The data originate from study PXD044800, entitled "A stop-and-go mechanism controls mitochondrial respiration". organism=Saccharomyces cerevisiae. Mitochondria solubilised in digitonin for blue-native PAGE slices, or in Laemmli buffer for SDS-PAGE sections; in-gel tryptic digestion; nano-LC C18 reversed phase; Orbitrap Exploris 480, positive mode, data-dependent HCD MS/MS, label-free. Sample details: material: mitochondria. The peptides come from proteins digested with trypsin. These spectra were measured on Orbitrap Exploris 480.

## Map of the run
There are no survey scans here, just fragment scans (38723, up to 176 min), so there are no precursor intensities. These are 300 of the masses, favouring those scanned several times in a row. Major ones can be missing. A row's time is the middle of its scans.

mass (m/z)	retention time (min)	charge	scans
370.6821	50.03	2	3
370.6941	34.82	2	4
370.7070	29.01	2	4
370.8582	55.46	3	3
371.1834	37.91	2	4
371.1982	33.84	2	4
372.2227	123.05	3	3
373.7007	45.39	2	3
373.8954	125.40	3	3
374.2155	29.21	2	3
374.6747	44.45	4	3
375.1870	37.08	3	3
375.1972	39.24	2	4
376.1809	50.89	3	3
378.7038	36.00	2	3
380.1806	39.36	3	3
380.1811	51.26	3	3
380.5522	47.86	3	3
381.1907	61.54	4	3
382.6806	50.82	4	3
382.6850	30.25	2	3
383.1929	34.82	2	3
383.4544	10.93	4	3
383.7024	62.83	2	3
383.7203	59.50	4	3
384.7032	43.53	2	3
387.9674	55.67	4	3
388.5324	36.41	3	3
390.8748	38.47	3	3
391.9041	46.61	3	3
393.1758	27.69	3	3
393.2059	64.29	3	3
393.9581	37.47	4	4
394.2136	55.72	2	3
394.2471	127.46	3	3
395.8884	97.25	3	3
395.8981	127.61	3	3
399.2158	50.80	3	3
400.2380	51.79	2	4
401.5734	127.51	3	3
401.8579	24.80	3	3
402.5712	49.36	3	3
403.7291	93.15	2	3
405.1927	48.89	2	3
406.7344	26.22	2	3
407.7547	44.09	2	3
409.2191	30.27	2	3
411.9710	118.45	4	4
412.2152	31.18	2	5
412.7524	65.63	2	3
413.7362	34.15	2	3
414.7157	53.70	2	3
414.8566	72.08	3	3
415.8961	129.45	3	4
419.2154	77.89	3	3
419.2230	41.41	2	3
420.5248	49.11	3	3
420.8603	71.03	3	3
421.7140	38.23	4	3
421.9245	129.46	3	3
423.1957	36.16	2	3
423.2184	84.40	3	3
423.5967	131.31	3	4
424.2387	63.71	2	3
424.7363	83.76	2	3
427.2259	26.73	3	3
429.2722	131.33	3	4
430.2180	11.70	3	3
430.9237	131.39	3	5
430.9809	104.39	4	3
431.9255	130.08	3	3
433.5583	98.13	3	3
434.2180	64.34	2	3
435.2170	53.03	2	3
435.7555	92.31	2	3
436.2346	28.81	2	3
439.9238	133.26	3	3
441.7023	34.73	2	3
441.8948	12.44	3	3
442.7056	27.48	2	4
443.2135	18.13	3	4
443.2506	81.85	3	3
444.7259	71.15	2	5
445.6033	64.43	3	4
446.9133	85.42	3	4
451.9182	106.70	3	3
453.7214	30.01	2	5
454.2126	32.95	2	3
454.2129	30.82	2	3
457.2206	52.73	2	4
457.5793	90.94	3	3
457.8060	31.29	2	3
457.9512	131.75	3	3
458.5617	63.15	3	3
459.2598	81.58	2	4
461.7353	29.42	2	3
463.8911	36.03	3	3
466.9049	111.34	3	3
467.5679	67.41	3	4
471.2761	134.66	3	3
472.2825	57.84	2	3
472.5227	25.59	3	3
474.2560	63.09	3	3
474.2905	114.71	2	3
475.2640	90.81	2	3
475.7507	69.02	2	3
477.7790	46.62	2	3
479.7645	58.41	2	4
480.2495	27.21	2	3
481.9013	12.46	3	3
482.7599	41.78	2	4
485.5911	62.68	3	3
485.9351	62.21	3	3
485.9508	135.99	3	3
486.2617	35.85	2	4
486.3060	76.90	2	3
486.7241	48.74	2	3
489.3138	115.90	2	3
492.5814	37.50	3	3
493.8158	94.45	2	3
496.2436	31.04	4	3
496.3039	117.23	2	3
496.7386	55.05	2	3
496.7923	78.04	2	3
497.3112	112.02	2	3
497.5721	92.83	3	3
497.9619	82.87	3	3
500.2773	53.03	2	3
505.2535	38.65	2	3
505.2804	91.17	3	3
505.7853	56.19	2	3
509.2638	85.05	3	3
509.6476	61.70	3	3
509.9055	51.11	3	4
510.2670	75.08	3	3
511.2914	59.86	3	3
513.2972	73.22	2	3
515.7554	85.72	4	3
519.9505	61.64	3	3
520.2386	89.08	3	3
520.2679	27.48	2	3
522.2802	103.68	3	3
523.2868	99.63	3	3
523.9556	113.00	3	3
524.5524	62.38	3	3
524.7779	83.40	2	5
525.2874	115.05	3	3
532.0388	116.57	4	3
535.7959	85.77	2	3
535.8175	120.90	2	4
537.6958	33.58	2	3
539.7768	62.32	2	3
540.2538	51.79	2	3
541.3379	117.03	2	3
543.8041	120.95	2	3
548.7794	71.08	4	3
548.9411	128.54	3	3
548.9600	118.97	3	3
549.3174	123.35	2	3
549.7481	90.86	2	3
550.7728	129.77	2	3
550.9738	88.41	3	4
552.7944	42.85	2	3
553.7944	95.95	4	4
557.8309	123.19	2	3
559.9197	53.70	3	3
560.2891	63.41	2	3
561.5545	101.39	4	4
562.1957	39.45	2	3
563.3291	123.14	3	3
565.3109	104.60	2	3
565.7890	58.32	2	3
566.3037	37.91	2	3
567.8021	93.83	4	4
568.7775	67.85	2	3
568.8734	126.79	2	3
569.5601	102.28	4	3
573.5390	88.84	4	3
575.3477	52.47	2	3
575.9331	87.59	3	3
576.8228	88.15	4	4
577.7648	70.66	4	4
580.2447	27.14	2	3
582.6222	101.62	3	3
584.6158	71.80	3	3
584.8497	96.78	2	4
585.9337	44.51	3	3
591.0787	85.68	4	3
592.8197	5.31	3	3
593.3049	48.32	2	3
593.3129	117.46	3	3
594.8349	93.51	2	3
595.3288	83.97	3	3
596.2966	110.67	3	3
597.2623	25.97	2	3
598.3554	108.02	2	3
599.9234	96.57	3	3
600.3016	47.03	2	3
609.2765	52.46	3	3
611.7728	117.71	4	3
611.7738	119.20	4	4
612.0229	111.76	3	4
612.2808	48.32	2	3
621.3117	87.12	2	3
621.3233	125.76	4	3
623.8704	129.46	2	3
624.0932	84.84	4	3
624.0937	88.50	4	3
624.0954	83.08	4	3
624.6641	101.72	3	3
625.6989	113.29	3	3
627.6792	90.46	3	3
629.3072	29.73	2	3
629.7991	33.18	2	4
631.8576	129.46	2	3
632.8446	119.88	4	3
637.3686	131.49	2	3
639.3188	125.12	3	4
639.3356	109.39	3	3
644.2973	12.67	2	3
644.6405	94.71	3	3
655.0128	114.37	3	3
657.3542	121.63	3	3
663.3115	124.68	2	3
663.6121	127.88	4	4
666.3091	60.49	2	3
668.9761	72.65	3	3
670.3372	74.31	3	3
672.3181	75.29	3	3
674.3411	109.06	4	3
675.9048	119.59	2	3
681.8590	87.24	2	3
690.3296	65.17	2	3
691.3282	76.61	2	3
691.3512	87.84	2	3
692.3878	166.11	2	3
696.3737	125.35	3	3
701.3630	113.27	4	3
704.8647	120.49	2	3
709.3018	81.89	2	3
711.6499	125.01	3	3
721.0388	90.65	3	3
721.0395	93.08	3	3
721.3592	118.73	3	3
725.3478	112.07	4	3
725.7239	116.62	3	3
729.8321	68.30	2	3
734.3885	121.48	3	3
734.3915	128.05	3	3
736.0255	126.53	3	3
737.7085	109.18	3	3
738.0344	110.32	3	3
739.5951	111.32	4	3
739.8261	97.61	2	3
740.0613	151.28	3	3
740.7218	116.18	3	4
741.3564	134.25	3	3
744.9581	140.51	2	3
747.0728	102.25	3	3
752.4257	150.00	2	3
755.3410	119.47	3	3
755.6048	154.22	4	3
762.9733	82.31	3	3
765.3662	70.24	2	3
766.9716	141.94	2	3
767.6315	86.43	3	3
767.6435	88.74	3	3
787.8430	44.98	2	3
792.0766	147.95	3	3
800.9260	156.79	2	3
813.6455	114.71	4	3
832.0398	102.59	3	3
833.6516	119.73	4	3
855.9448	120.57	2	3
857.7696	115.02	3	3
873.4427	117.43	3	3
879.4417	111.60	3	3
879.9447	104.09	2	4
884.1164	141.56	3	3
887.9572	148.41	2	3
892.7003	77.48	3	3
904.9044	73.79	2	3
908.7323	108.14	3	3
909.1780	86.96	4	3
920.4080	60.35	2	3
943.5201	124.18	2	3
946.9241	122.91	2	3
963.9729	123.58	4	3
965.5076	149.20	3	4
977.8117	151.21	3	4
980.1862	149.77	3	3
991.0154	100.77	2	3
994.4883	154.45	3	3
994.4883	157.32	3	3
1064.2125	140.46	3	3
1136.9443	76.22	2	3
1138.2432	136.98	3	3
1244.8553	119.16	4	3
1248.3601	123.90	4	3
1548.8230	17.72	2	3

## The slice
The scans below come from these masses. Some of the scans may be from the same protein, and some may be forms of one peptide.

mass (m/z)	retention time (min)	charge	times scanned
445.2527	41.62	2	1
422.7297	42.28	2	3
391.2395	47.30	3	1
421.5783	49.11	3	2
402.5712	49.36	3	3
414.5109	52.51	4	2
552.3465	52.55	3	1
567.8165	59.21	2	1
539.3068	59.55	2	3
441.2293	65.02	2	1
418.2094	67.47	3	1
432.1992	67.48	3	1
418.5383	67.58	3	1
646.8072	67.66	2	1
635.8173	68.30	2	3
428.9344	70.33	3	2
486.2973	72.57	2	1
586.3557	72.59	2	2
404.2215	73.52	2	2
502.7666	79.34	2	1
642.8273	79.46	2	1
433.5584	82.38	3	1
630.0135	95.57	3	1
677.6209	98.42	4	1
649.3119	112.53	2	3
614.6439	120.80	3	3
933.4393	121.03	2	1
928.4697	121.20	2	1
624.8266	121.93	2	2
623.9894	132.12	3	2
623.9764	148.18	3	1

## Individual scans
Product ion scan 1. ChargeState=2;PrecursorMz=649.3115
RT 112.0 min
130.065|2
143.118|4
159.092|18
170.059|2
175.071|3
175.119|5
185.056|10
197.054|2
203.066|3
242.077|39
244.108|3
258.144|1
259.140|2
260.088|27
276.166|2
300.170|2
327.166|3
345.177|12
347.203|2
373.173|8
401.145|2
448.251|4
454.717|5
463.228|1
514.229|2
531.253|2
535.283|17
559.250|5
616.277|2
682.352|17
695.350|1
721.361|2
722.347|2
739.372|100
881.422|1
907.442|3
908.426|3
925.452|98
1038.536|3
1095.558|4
Interpreted peaks:
mz,ion
175.12,y1 +R
276.17,y2 +T
347.20,y3 +A
448.25,y4 +T
535.28,y5 +S
682.35,y6 +F
739.37,y7 +G
925.45,y8 +W
463.23,y8++
1038.54,y9 +L
1095.56,y10 +G
203.07,b2 +DS
260.09,b3 +G
373.17,b4 +L
559.25,b5 +W
616.28,b6 +G
259.14,y2-NH3
721.36,y7-H2O
722.35,y7-NH3
907.44,y8-H2O
908.43,y8-NH3
454.72,y8-NH3++
185.06,b2-H2O
242.08,b3-H2O
175.07,a2
345.18,a4
531.25,a5
244.11,internal-WG
258.14,internal-SGL
300.17,internal-LW
159.09,immonium W
Peptide matches:
#1 DSGLWGFSTATR 99%

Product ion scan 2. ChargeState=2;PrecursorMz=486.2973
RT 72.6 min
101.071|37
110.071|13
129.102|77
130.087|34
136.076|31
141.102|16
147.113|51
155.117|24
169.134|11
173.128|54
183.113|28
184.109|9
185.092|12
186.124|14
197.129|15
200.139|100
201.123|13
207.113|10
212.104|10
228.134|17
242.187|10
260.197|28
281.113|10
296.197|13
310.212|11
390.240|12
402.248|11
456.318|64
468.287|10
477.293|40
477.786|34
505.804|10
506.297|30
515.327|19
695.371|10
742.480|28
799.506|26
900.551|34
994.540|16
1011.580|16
Interpreted peaks:
mz,ion
147.11,y1 +K
260.20,y2 +L
456.32,y4 +PV
742.48,y7 +GTK
129.10,y1-H2O
130.09,y1-NH3
242.19,y2-H2O
212.10,b2-H2O
695.37,b7-NH3
101.07,a1
477.29,precursor-H2O++
477.79,precursor-NH3++
310.21,internal-PVL
Peptide matches:
#1 QTGTKPVLK 99%

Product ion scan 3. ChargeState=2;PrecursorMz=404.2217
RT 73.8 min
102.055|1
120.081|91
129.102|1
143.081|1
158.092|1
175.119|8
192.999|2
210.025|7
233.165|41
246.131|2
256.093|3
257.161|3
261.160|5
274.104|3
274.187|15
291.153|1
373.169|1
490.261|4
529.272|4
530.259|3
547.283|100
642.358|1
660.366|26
Interpreted peaks:
mz,ion
175.12,y1 +R
274.19,y2 +V
490.26,y4 +SE
547.28,y5 +G
660.37,y6 +L
261.16,b2 +FL
158.09,y1-NH3
257.16,y2-NH3
529.27,y5-H2O
530.26,y5-NH3
642.36,y6-H2O
233.17,a2
256.09,internal-GSE-H2O
274.10,internal-GSE
373.17,internal-GSEV
102.06,immonium E
120.08,immonium F
Peptide matches:
#1 FLGSEVR 99%

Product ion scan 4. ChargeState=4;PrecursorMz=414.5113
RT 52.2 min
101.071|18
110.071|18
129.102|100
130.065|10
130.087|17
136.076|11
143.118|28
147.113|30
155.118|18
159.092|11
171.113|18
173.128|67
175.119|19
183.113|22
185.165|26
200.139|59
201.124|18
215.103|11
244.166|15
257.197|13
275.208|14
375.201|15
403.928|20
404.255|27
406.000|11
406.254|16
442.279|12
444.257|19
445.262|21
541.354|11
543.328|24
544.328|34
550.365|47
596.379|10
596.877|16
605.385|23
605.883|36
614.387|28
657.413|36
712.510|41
Interpreted peaks:
mz,ion
147.11,y1 +K
275.21,y2 +K
712.51,y6
550.37,y10++
614.39,y11++ +Q
129.10,y1-H2O
130.09,y1-NH3
257.20,y2-H2O
541.35,y10-H2O++
605.39,y11-H2O++
605.88,y11-NH3++
200.14,a2
101.07,immonium Q
Peptide matches:
#1 NLSLQTGTKPVLKKK 90%

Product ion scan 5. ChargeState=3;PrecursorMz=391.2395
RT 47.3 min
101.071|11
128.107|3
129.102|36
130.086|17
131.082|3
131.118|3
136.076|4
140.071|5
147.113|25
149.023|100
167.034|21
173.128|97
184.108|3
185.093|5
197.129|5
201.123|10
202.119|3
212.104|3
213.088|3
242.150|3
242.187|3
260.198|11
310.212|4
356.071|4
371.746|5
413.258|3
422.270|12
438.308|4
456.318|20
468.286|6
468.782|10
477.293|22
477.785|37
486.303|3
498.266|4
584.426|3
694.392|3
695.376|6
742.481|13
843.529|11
Relative to scan 2, the neutral mass is about 200.12 Da heavier. Recurring here: scan 2's y1, y2, y4 and y7.
Interpreted peaks:
mz,ion
147.11,y1 +K
260.20,y2 +L
456.32,y4 +PV
742.48,y7 +GTK
371.75,y7++
843.53,y8 +T
422.27,y8++
486.30,y9++ +Q
201.12,b2 +SL
129.10,y1-H2O
130.09,y1-NH3
242.19,y2-H2O
438.31,y4-H2O
413.26,y8-H2O++
477.29,y9-H2O++
477.79,y9-NH3++
173.13,a2
197.13,internal-PV
242.15,internal-LQ
310.21,internal-PVL
101.07,immonium Q
Peptide matches:
#1 SLQTGTKPVLK 99%

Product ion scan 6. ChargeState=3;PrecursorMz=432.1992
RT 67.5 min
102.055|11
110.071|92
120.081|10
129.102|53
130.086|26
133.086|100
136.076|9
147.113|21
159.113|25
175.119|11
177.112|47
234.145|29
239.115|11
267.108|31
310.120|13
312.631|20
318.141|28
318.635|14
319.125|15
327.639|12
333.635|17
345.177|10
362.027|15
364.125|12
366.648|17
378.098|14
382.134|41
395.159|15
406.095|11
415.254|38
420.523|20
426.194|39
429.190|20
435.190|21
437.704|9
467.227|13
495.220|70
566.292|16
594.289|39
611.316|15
Interpreted peaks: no assignments
Peptide matches: unknown

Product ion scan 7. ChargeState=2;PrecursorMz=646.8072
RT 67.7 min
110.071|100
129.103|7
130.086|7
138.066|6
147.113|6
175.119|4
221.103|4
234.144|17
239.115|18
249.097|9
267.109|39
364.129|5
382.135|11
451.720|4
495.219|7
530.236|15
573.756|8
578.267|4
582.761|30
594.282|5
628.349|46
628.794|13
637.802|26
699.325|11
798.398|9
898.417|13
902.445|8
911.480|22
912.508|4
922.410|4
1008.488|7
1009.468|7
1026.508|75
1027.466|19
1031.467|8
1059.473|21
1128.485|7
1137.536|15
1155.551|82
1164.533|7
Interpreted peaks:
mz,ion
147.11,y1 +K
234.14,y2 +S
699.33,y6
798.40,y7 +V
911.48,y8 +L
1026.51,y9 +D
1155.55,y10 +E
267.11,b2 +HE
382.14,b3 +D
495.22,b4 +L
594.28,b5 +V
1059.47,b9
530.24,b9++
573.76,b10++ +S
129.10,y1-H2O
130.09,y1-NH3
1008.49,y9-H2O
1137.54,y10-H2O
249.10,b2-H2O
364.13,b3-H2O
1128.49,b10-H2O
239.12,a2
637.80,precursor-H2O++
110.07,immonium H
Peptide matches:
#1 HEDLVNSIESK + a sodium ion in place of a proton (+21.982 Da) (site open) 90%

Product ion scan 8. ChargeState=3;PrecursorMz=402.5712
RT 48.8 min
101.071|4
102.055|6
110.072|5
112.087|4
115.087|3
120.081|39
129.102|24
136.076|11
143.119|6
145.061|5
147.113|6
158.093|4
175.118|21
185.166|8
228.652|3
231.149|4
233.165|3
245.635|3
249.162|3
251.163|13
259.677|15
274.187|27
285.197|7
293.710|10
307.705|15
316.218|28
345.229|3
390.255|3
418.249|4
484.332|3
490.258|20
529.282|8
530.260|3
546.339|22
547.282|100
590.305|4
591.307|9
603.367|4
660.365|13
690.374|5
Against scan 3, this peptide measures about 398.26 Da heavier. Shared peaks include scan 3's y1, y2, y4, y5 and y6.
Interpreted peaks:
mz,ion
175.12,y1 +R
274.19,y2 +V
490.26,y4 +SE
245.64,y4++
547.28,y5 +G
660.37,y6 +L
129.10,b2++ +KK
546.34,b5 +AAF
158.09,y1-NH3
530.26,y5-NH3
145.06,internal-GS
102.06,immonium E
112.09,immonium R-NH3
120.08,immonium F
Peptide matches:
#1 KKAAFLGSEVR 99%

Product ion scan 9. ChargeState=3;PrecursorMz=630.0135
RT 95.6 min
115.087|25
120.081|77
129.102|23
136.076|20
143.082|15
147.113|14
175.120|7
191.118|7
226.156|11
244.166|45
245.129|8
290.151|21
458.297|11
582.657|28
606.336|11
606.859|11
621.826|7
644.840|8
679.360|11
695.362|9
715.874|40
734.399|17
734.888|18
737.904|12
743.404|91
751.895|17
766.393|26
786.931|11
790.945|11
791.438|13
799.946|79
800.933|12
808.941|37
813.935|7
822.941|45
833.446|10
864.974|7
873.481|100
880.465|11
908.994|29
Interpreted peaks:
mz,ion
147.11,y1 +K
244.17,y2 +P
458.30,y4 +TL
606.86,y10++
743.40,y13++ +GSE
799.95,y14++ +L
873.48,y15++ +F
582.66,y15+++
908.99,y16++ +A
606.34,y16+++
143.08,b2 +AA
290.15,b3 +F
715.87,b13++
766.39,b14++ +T
822.94,b15++ +L
129.10,y1-H2O
226.16,y2-H2O
734.40,y13-H2O++
734.89,y13-NH3++
790.95,y14-H2O++
791.44,y14-NH3++
864.97,y15-NH3++
813.94,b15-H2O++
115.09,a2
120.08,immonium F
Peptide matches:
#1 AAFLGSEVRLRDDTLPK 99%

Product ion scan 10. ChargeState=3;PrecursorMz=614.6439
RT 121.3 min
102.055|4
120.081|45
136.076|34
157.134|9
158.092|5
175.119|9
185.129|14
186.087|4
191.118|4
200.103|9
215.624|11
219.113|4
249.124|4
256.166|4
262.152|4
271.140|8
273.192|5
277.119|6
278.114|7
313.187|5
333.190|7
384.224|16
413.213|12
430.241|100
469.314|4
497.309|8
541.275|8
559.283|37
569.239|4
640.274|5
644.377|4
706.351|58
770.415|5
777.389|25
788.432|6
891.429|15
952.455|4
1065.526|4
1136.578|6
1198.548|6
Interpreted peaks:
mz,ion
175.12,y1 +R
262.15,y2 +S
333.19,y3 +A
430.24,y4 +P
215.62,y4++
559.28,y5 +E
706.35,y6 +F
777.39,y7 +A
891.43,y8 +N
1198.55,y11 +GSY
185.13,b2 +LA
256.17,b3 +A
384.22,b4 +Q
497.31,b5 +I
644.38,b6 +F
788.43,b8 +GS
1136.58,b11 +YNA
158.09,y1-NH3
413.21,y4-NH3
541.28,y5-H2O
271.14,y5-H2O++
770.42,b8-H2O
157.13,a2
469.31,a5
186.09,internal-NA
191.12,internal-AF-CO
200.10,internal-AQ
219.11,internal-AF
249.12,internal-FE-CO
277.12,internal-FE
278.11,internal-YN
313.19,internal-AQI
102.06,immonium E
120.08,immonium F
136.08,immonium Y
Peptide matches:
#1 LAAQIFGSYNAFEPASR 99%

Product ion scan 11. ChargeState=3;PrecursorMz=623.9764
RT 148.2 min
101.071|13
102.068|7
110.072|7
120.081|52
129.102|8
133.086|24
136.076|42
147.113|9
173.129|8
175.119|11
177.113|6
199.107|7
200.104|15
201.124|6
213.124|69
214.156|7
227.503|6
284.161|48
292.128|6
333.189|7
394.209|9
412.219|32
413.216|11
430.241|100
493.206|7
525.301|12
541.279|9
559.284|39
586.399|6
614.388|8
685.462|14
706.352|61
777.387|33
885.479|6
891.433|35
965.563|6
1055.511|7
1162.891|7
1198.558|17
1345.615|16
Compared with scan 10, this peptide measures about 28.00 Da heavier. The peaks in common include that scan's y1, y3, y4, y5, y6, y7, y8 and y11. Moved by the same mass: scan 10's b2 to 213.12, b3 to 284.16, b4 to 412.22, b5 to 525.30.
Interpreted peaks:
mz,ion
175.12,y1 +R
333.19,y3 +AS
430.24,y4 +P
559.28,y5 +E
706.35,y6 +F
777.39,y7 +A
891.43,y8 +N
1198.56,y11 +GSY
1345.62,y12 +F
213.12,b2 +(fo)-LA
284.16,b3 +A
412.22,b4 +Q
525.30,b5 +I
413.22,y4-NH3
394.21,b4-H2O
200.10,internal-AQ
292.13,internal-FGS
101.07,immonium Q
120.08,immonium F
136.08,immonium Y
Peptide matches:
#1 (fo)-LAAQIFGSYNAFEPASR 85%

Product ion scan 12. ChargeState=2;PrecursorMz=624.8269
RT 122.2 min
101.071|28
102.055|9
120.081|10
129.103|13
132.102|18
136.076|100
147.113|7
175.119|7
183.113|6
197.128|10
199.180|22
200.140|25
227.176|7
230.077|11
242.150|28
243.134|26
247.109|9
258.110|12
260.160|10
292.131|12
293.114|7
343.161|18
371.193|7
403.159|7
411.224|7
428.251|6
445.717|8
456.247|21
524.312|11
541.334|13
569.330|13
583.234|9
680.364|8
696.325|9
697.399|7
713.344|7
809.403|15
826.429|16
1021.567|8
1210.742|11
Interpreted peaks:
mz,ion
132.10,y1 +L
260.16,y2 +Q
227.18,b2 +LL
456.25,b4 +DN
569.33,b5 +I
697.40,b6 +Q
826.43,b7 +E
242.15,y2-H2O
243.13,y2-NH3
680.36,b6-NH3
809.40,b7-NH3
199.18,a2
428.25,a4
541.33,a5
230.08,internal-DN
258.11,internal-QE
292.13,internal-YQ
293.11,internal-EY
343.16,internal-LDN
371.19,internal-IQE
101.07,immonium Q
102.06,immonium E
136.08,immonium Y
Peptide matches:
#1 LLDNIQEYQL 99%

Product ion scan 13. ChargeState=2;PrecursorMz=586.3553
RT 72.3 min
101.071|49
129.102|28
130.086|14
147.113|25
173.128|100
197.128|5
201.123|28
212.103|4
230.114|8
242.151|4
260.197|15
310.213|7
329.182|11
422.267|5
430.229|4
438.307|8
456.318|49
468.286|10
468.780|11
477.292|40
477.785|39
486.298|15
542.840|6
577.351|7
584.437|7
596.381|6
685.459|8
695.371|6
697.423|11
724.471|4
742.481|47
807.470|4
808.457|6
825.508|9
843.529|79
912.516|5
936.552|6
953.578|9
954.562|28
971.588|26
Same neutral mass as scan 5, at another charge, but 25 min later. Shared peaks include that scan's b2, y1, y2, y4, y7, y8, y8++ and y9++.
Interpreted peaks:
mz,ion
147.11,y1 +K
260.20,y2 +L
456.32,y4 +PV
685.46,y6 +TK
742.48,y7 +G
843.53,y8 +T
422.27,y8++
971.59,y9 +Q
486.30,y9++
542.84,y10++ +L
201.12,b2 +SL
329.18,b3 +Q
430.23,b4 +T
912.52,b9
129.10,y1-H2O
130.09,y1-NH3
438.31,y4-H2O
724.47,y7-H2O
953.58,y9-H2O
954.56,y9-NH3
477.29,y9-H2O++
477.79,y9-NH3++
173.13,a2
577.35,precursor-H2O++
197.13,internal-PV
212.10,internal-QT-H2O
230.11,internal-QT
242.15,internal-LQ
310.21,internal-PVL
101.07,immonium Q
Peptide matches:
#1 SLQTGTKPVLK 99%

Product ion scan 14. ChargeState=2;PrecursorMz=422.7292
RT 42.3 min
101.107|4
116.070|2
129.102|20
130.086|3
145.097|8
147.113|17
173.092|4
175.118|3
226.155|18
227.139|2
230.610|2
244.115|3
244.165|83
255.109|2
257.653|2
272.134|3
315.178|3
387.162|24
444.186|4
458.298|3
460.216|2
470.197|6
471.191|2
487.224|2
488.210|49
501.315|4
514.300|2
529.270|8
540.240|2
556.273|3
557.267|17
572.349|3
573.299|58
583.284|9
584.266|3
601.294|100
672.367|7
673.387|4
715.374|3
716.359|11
Compared with scan 9, the neutral mass is about 1043.57 Da lighter. The peaks in common include scan 9's y1, y2 and y4.
Interpreted peaks:
mz,ion
147.11,y1 +K
244.17,y2 +P
458.30,y4 +TL
272.13,b2 +RD
387.16,b3 +D
488.21,b4 +T
601.29,b5 +L
129.10,y1-H2O
130.09,y1-NH3
226.16,y2-H2O
227.14,y2-NH3
255.11,b2-NH3
470.20,b4-H2O
583.28,b5-H2O
584.27,b5-NH3
460.22,a4
573.30,a5
101.11,immonium K
Peptide matches:
#1 RDDTLPK 99%

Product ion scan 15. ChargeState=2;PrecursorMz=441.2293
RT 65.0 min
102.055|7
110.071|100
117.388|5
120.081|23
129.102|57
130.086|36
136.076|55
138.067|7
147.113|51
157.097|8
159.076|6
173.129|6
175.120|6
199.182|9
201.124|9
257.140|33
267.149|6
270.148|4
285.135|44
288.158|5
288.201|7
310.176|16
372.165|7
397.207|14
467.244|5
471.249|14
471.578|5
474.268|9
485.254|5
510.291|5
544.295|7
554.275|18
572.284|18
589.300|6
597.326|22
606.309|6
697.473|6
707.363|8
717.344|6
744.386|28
Interpreted peaks:
mz,ion
147.11,y1 +K
310.18,y2 +Y
397.21,y3 +S
510.29,y4 +L
597.33,y5 +S
744.39,y6 +F
285.14,b2 +HF
372.17,b3 +S
485.25,b4 +L
572.28,b5 +S
129.10,y1-H2O
130.09,y1-NH3
467.24,b4-H2O
554.28,b5-H2O
717.34,b6-H2O
257.14,a2
173.13,internal-SL-CO
201.12,internal-SL
288.16,internal-SLS
110.07,immonium H
120.08,immonium F
136.08,immonium Y
Peptide matches:
#1 HFSLSYK 99%

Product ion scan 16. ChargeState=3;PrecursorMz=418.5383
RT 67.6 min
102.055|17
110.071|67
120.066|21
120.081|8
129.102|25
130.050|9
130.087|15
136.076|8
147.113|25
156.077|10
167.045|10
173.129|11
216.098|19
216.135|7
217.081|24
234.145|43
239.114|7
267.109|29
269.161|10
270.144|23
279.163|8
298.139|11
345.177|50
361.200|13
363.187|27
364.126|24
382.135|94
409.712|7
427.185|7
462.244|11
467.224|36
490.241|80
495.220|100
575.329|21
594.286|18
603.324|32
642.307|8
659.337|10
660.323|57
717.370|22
Against scan 7, this peptide measures about 39.01 Da lighter. Shared peaks include that scan's b2, b3, b4, b5, y1 and y2. Shifted by that mass: that scan's y6 to 660.32.
Interpreted peaks:
mz,ion
147.11,y1 +K
234.15,y2 +S
363.19,y3 +E
660.32,y6 +N(-nh3)SI
267.11,b2 +HE
382.14,b3 +D
495.22,b4 +L
594.29,b5 +V
129.10,y1-H2O
130.09,y1-NH3
216.14,y2-H2O
345.18,y3-H2O
642.31,y6-H2O
364.13,b3-H2O
239.11,a2
467.22,a4
217.08,internal-ES
298.14,internal-N(-nh3)SI
427.19,internal-N(-nh3)SIE
102.06,immonium E
110.07,immonium H
Peptide matches:
#1 HEDLVN(-nh3)SIESK 70%

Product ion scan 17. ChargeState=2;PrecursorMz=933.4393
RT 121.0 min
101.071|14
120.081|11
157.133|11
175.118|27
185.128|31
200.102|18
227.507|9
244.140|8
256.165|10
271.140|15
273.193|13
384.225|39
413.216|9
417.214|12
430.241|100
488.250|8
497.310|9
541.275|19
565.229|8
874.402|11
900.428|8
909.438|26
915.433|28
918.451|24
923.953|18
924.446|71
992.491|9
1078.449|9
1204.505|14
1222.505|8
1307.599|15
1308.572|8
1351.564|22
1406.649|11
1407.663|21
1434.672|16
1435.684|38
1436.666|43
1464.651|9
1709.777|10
Compared with scan 10, the neutral mass is about 23.95 Da heavier. The peaks in common include scan 10's b2, b3, b4, b5, y1 and y4. Moved by the same mass: that scan's y11 to 1222.51.
Interpreted peaks:
mz,ion
175.12,y1 +R
430.24,y4 +PAS
1078.45,y9
1222.51,y11 +GS
185.13,b2 +LA
256.17,b3 +A
384.23,b4 +Q
497.31,b5 +I
244.14,y2-H2O
413.22,y4-NH3
565.23,y5-H2O
1204.51,y11-H2O
1351.56,y12-H2O
1464.65,y13-H2O
157.13,a2
924.45,precursor-H2O++
200.10,internal-AQ
271.14,internal-AAQ
101.07,immonium Q
120.08,immonium F
Peptide matches:
#1 LAAQIFGSYNAFEPASR and an aluminium ion in place of three protons (+23.958 Da), position not fixed by the fragments 90%

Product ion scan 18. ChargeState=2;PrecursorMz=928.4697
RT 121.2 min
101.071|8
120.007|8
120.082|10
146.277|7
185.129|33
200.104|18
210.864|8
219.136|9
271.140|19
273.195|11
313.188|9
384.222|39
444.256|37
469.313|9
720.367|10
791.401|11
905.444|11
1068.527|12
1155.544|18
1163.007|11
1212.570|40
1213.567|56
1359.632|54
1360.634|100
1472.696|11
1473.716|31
Relative to scan 10, this peptide measures about 14.01 Da heavier. Shared peaks include that scan's b2 and b4. Shifted by that mass: that scan's y4 to 444.26, y6 to 720.37, y7 to 791.40, y8 to 905.44, y11 to 1212.57.
Interpreted peaks:
mz,ion
444.26,y4
720.37,y6 +FE
791.40,y7 +A
905.44,y8 +N
1068.53,y9 +Y
1155.54,y10 +S
1212.57,y11 +G
1359.63,y12 +F
1472.70,y13 +I
185.13,b2 +LA
384.22,b4 +AQ
200.10,internal-AQ
271.14,internal-AAQ
313.19,internal-AQI
101.07,immonium Q
120.08,immonium F
1213.57,y11 iso1
Peptide matches:
#1 LAAQIFGSYNAFEPASR(me) 80%

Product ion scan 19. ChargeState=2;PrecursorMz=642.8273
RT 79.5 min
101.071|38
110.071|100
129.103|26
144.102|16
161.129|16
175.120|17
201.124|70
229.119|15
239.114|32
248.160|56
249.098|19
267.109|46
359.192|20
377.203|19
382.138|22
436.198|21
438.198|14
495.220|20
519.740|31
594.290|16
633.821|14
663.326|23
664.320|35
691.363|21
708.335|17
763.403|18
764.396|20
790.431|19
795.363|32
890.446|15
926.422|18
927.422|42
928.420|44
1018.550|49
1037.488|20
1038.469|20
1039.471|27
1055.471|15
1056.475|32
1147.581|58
Interpreted peaks: no assignments
Peptide matches: no confident match

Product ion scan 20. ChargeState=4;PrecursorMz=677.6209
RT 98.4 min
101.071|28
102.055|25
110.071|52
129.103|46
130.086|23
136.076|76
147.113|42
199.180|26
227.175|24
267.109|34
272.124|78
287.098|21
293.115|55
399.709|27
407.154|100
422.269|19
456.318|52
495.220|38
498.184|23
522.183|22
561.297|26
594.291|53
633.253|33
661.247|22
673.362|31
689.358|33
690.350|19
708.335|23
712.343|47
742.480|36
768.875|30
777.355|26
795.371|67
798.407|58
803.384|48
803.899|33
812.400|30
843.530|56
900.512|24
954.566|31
Compared with scan 5, the neutral mass is about 1535.76 Da heavier. The peaks in common include scan 5's y1, y4, y7, y8 and y8++.
Interpreted peaks:
mz,ion
147.11,y1 +K
456.32,y4 +PVL
742.48,y7 +GTK
843.53,y8 +T
422.27,y8++
900.51,y16++
267.11,b2 +HE
495.22,b4 +DL
594.29,b5 +V
708.34,b6 +N
795.37,b7 +S
712.34,b12++
768.88,b13++ +L
812.40,b14++ +S
129.10,y1-H2O
130.09,y1-NH3
954.57,y9-NH3
777.36,b7-H2O
803.90,b14-NH3++
673.36,precursor-NH3++++
101.07,immonium Q
102.06,immonium E
110.07,immonium H
Peptide matches:
#1 HEDLVNSIESK(cam)NLSLQTGTKPVLK 65%
#2 HEDLVNSIE(cam)SKNLSLQTGTKPVLK 5%

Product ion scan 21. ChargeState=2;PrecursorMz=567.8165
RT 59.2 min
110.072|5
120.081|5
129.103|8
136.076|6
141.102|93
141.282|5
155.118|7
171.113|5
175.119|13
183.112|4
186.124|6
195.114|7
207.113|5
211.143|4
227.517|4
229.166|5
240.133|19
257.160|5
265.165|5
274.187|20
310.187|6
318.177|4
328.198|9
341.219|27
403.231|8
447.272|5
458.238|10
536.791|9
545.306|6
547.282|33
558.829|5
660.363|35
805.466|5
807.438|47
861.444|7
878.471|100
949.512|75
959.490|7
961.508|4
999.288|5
Interpreted peaks:
mz,ion
175.12,y1 +R
274.19,y2 +V
403.23,y3 +E
547.28,y5 +GS
660.36,y6 +L
807.44,y7 +F
878.47,y8 +A
949.51,y9 +A
257.16,b2 +K(cam)A
328.20,b3 +A
861.44,b8
240.13,b2-NH3
310.19,b3-H2O
458.24,b4-NH3
229.17,a2
171.11,internal-LG
120.08,immonium F
Peptide matches:
#1 K(cam)AAFLGSEVR 45%
#2 (cam)-KAAFLGSEVR 45%

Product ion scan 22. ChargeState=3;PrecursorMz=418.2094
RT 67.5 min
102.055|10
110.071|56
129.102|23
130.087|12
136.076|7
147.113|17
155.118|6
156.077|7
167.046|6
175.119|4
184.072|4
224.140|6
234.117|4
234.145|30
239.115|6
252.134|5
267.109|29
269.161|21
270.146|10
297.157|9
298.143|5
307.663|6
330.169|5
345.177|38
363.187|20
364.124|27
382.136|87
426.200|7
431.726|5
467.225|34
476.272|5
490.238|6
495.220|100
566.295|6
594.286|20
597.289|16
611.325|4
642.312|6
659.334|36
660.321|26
Compared with scan 7, the neutral mass is about 39.99 Da lighter. Shared peaks include scan 7's b2, b3, b4, b5, y1 and y2. Moved by the same mass: scan 7's y6 to 659.33.
Interpreted peaks:
mz,ion
147.11,y1 +K
234.15,y2 +S
363.19,y3 +E
476.27,y4 +I
659.33,y6 +NS(-h2o)
330.17,y6++
267.11,b2 +HE
382.14,b3 +D
495.22,b4 +L
594.29,b5 +V
129.10,y1-H2O
130.09,y1-NH3
345.18,y3-H2O
642.31,y6-NH3
364.12,b3-H2O
239.12,a2
467.23,a4
566.30,a5
156.08,internal-NS(-h2o)-CO
184.07,internal-NS(-h2o)
297.16,internal-NS(-h2o)I
426.20,internal-NS(-h2o)IE
102.06,immonium E
110.07,immonium H
Peptide matches:
#1 HEDLVNS(-h2o)IESK 85%

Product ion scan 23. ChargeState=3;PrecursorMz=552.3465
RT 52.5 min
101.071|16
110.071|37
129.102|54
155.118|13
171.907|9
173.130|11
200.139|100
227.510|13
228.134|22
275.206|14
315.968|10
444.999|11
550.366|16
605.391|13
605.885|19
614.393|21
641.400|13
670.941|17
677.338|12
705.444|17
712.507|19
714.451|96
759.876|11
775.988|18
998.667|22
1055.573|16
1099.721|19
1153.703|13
The same neutral mass as scan 4, at another charge and at about the same time. Shared peaks include scan 4's y2, y6, y10++ and y11++.
Interpreted peaks:
mz,ion
275.21,y2 +KK
712.51,y6
998.67,y9 +GTK
1099.72,y10 +T
550.37,y10++
614.39,y11++ +Q
670.94,y12++ +L
714.45,y13++ +S
228.13,b2 +NL
129.10,y1-H2O
605.39,y11-H2O++
605.89,y11-NH3++
705.44,y13-H2O++
200.14,a2
101.07,immonium Q
Peptide matches:
#1 NLSLQTGTKPVLKKK 99%

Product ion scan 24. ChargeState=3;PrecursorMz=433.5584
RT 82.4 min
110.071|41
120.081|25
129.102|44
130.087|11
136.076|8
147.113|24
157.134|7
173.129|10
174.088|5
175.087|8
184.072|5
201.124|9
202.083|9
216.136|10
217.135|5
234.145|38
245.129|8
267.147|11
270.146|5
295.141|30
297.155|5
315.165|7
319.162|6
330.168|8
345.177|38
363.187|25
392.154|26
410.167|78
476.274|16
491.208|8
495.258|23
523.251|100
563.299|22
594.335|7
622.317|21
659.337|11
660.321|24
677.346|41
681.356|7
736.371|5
Interpreted peaks: no assignments
Peptide matches: none found

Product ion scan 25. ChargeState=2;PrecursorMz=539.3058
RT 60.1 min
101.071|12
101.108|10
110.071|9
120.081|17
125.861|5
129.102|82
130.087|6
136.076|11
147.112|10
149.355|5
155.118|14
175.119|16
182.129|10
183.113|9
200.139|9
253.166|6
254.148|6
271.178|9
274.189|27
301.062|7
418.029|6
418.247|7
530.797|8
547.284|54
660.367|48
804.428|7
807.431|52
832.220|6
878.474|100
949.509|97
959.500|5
Relative to scan 8, the neutral mass is about 128.09 Da lighter. Recurring here: scan 8's y1, y2, y5 and y6. Shifted by that mass: that scan's b5 to 418.25 (b4 here).
Interpreted peaks:
mz,ion
175.12,y1 +R
274.19,y2 +V
547.28,y5 +GSE
660.37,y6 +L
807.43,y7 +F
878.47,y8 +A
949.51,y9 +A
200.14,b2 +KA
271.18,b3 +A
418.25,b4 +F
804.43,b8
182.13,b2-H2O
183.11,b2-NH3
253.17,b3-H2O
254.15,b3-NH3
101.11,a1
530.80,precursor-NH3++
120.08,immonium F
Peptide matches:
#1 KAAFLGSEVR 99%

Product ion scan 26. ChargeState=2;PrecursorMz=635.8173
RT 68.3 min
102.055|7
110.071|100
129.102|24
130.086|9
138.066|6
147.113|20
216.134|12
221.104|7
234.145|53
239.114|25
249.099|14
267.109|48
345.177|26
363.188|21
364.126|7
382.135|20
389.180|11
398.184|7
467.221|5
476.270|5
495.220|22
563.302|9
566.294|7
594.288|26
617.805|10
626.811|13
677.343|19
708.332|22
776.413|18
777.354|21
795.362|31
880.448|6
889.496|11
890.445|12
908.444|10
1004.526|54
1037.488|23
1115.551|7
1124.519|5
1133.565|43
Against scan 22, this peptide measures about 18.01 Da heavier. Shared peaks include that scan's b2, b3, b4, b5, y1, y2, y3 and y4. Shifted by that mass: that scan's y6 to 677.34.
Interpreted peaks:
mz,ion
147.11,y1 +K
234.15,y2 +S
363.19,y3 +E
476.27,y4 +I
563.30,y5 +S
677.34,y6 +N
776.41,y7 +V
889.50,y8 +L
1004.53,y9 +D
1133.57,y10 +E
267.11,b2 +HE
382.14,b3 +D
495.22,b4 +L
594.29,b5 +V
708.33,b6 +N
795.36,b7 +S
398.18,b7++
908.44,b8 +I
1037.49,b9 +E
1124.52,b10 +S
129.10,y1-H2O
130.09,y1-NH3
216.13,y2-H2O
345.18,y3-H2O
1115.55,y10-H2O
249.10,b2-H2O
364.13,b3-H2O
777.35,b7-H2O
389.18,b7-H2O++
890.45,b8-H2O
239.11,a2
467.22,a4
566.29,a5
880.45,a8
626.81,precursor-H2O++
102.06,immonium E
110.07,immonium H
Peptide matches:
#1 HEDLVNSIESK 99%

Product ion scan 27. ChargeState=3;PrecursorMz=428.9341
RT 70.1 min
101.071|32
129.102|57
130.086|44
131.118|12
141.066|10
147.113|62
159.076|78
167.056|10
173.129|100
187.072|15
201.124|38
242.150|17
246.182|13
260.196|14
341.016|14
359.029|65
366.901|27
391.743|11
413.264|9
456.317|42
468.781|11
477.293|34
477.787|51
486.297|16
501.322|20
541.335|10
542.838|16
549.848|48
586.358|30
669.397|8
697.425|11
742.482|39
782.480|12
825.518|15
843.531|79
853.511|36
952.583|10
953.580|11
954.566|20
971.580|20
Compared with scan 5, the neutral mass is about 113.08 Da heavier. Recurring here: scan 5's y1, y2, y4, y7, y8 and y9++.
Interpreted peaks:
mz,ion
147.11,y1 +K
260.20,y2 +L
456.32,y4 +PV
742.48,y7 +GTK
843.53,y8 +T
971.58,y9 +Q
486.30,y9++
542.84,y10++ +L
586.36,y11++ +S
201.12,b2 +LS
129.10,y1-H2O
130.09,y1-NH3
825.52,y8-H2O
413.26,y8-H2O++
953.58,y9-H2O
954.57,y9-NH3
477.29,y9-H2O++
477.79,y9-NH3++
173.13,a2
141.07,internal-TG-H2O
159.08,internal-TG
242.15,internal-LQ
101.07,immonium Q
Peptide matches:
#1 LSLQTGTKPVLK 99%

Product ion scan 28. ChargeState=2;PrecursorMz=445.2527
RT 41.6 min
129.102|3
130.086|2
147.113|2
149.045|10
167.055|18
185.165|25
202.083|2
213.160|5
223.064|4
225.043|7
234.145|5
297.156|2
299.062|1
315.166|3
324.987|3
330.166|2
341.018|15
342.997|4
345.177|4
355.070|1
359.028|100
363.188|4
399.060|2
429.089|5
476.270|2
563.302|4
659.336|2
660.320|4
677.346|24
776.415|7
Compared with scan 26, this peptide measures about 381.13 Da lighter. Shared peaks include that scan's y1, y2, y3, y4, y5, y6 and y7. Shifted by that mass: that scan's b5 to 213.16 (b2 here).
Interpreted peaks:
mz,ion
147.11,y1 +K
234.15,y2 +S
363.19,y3 +E
476.27,y4 +I
563.30,y5 +S
677.35,y6 +N
776.42,y7 +V
213.16,b2 +LV
129.10,y1-H2O
130.09,y1-NH3
345.18,y3-H2O
659.34,y6-H2O
660.32,y6-NH3
185.17,a2
297.16,internal-NSI-H2O
315.17,internal-NSI
330.17,internal-SIE
Peptide matches:
#1 LVNSIESK 99%

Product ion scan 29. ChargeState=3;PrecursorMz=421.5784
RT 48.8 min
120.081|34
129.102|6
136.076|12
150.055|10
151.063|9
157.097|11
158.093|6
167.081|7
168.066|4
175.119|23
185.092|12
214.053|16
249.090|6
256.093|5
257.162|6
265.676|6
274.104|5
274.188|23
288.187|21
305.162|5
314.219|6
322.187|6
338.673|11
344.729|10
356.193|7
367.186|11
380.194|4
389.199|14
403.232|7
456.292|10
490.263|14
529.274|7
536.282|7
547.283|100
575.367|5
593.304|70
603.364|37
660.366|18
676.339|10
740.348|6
Relative to scan 8, this peptide measures about 57.02 Da heavier. Shared peaks include scan 8's y1, y2, y4, y5 and y6. Shifted by that mass: scan 8's b5 to 603.36.
Interpreted peaks:
mz,ion
175.12,y1 +R
274.19,y2 +V
403.23,y3 +E
490.26,y4 +S
547.28,y5 +G
660.37,y6 +L
314.22,b2 +KK(cam)
456.29,b4 +AA
603.36,b5 +F
158.09,y1-NH3
257.16,y2-NH3
529.27,y5-H2O
575.37,a5
256.09,internal-GSE-H2O
274.10,internal-GSE
120.08,immonium F
Peptide matches:
#1 KK(cam)AAFLGSEVR 65%
#2 K(cam)KAAFLGSEVR 5%

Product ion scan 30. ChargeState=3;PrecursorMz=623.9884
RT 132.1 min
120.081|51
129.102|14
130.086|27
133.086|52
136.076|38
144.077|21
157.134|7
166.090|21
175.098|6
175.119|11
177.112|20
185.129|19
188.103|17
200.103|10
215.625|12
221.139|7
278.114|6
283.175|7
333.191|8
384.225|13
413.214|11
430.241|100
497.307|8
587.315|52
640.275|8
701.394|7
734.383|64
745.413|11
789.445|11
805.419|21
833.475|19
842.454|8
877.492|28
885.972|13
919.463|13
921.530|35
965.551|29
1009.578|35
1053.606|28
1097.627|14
Interpreted peaks: no assignments
Peptide matches: no confident match

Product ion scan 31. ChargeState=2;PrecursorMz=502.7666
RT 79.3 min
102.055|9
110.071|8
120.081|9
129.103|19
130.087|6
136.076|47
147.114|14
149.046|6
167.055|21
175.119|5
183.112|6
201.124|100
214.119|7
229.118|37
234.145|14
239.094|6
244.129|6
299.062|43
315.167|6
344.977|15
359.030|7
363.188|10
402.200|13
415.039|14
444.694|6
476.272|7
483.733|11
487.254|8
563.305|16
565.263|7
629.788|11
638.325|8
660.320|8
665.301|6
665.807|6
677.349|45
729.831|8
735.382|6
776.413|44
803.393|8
Against scan 28, this peptide measures about 115.03 Da heavier. Recurring here: scan 28's y1, y2, y3, y4, y5, y6 and y7.
Interpreted peaks:
mz,ion
147.11,y1 +K
234.15,y2 +S
363.19,y3 +E
476.27,y4 +I
563.31,y5 +S
677.35,y6 +N
776.41,y7 +V
229.12,b2 +DL
129.10,y1-H2O
130.09,y1-NH3
660.32,y6-NH3
201.12,a2
214.12,internal-VN
315.17,internal-NSI
102.06,immonium E
Peptide matches:
#1 DLVNSIESK 99%

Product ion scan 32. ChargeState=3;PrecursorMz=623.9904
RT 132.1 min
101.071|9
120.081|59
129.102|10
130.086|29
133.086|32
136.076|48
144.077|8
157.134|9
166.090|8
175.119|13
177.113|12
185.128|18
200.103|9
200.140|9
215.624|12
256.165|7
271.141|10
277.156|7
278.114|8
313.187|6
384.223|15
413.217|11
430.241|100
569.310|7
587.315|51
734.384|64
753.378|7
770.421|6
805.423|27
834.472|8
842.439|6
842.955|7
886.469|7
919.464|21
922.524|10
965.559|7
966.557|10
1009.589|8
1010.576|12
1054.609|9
Interpreted peaks: no assignments
Peptide matches: no reliable match

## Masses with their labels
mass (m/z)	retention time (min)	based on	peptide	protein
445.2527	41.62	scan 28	LVNSIESK	COR1
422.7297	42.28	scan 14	RDDTLPK	COR1
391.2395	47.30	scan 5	SLQTGTKPVLK	COR1
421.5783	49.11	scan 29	KK(cam)AAFLGSEVR (uncertain)	COR1, if the peptide is right
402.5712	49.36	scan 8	KKAAFLGSEVR	COR1
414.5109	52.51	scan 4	NLSLQTGTKPVLKKK	COR1
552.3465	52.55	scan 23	NLSLQTGTKPVLKKK	COR1
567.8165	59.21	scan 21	K(cam)AAFLGSEVR (site uncertain)	COR1
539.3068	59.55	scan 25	KAAFLGSEVR	COR1
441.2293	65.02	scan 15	HFSLSYK	COR1
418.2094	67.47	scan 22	HEDLVNS(-h2o)IESK	COR1
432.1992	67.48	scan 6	unassigned	-
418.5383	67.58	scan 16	HEDLVN(-nh3)SIESK (uncertain)	COR1, if the peptide is right
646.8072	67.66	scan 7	HEDLVNSIESK, carrying a sodium ion in place of a proton (+21.982 Da) at an undetermined site	COR1
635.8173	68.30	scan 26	HEDLVNSIESK	COR1
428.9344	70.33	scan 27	LSLQTGTKPVLK	COR1
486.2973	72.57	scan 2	QTGTKPVLK	COR1
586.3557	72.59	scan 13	SLQTGTKPVLK	COR1
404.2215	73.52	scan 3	FLGSEVR	COR1
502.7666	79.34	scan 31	DLVNSIESK	COR1
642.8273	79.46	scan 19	unassigned	-
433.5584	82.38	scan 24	unassigned	-
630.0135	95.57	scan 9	AAFLGSEVRLRDDTLPK	COR1
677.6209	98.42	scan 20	HEDLVNSIESK(cam)NLSLQTGTKPVLK (uncertain)	COR1, if the peptide is right
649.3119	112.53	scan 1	DSGLWGFSTATR	COR1
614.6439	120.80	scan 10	LAAQIFGSYNAFEPASR	COR1
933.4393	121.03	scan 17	LAAQIFGSYNAFEPASR and an aluminium ion in place of three protons (+23.958 Da), position not fixed by the fragments	COR1
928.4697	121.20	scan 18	LAAQIFGSYNAFEPASR(me) (uncertain)	COR1, if the peptide is right
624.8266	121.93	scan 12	LLDNIQEYQL	COR1
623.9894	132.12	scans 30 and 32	unassigned	-
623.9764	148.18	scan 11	(fo)-LAAQIFGSYNAFEPASR	COR1

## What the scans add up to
- Scans 1, 2, 3, 4, 5, 7, 8, 9, 10, 11, 12, 13, 14, 15, 17, 21, 22, 23, 25, 26, 27, 28 and 31: 16 peptides of Cytochrome b-c1 complex subunit 1, mitochondrial (COR1, P07256). These scans cover residues 216-258, 280-296, 302-311 and 317-335 of its 457 residues. Scans 16, 18, 20 and 29 may belong here too.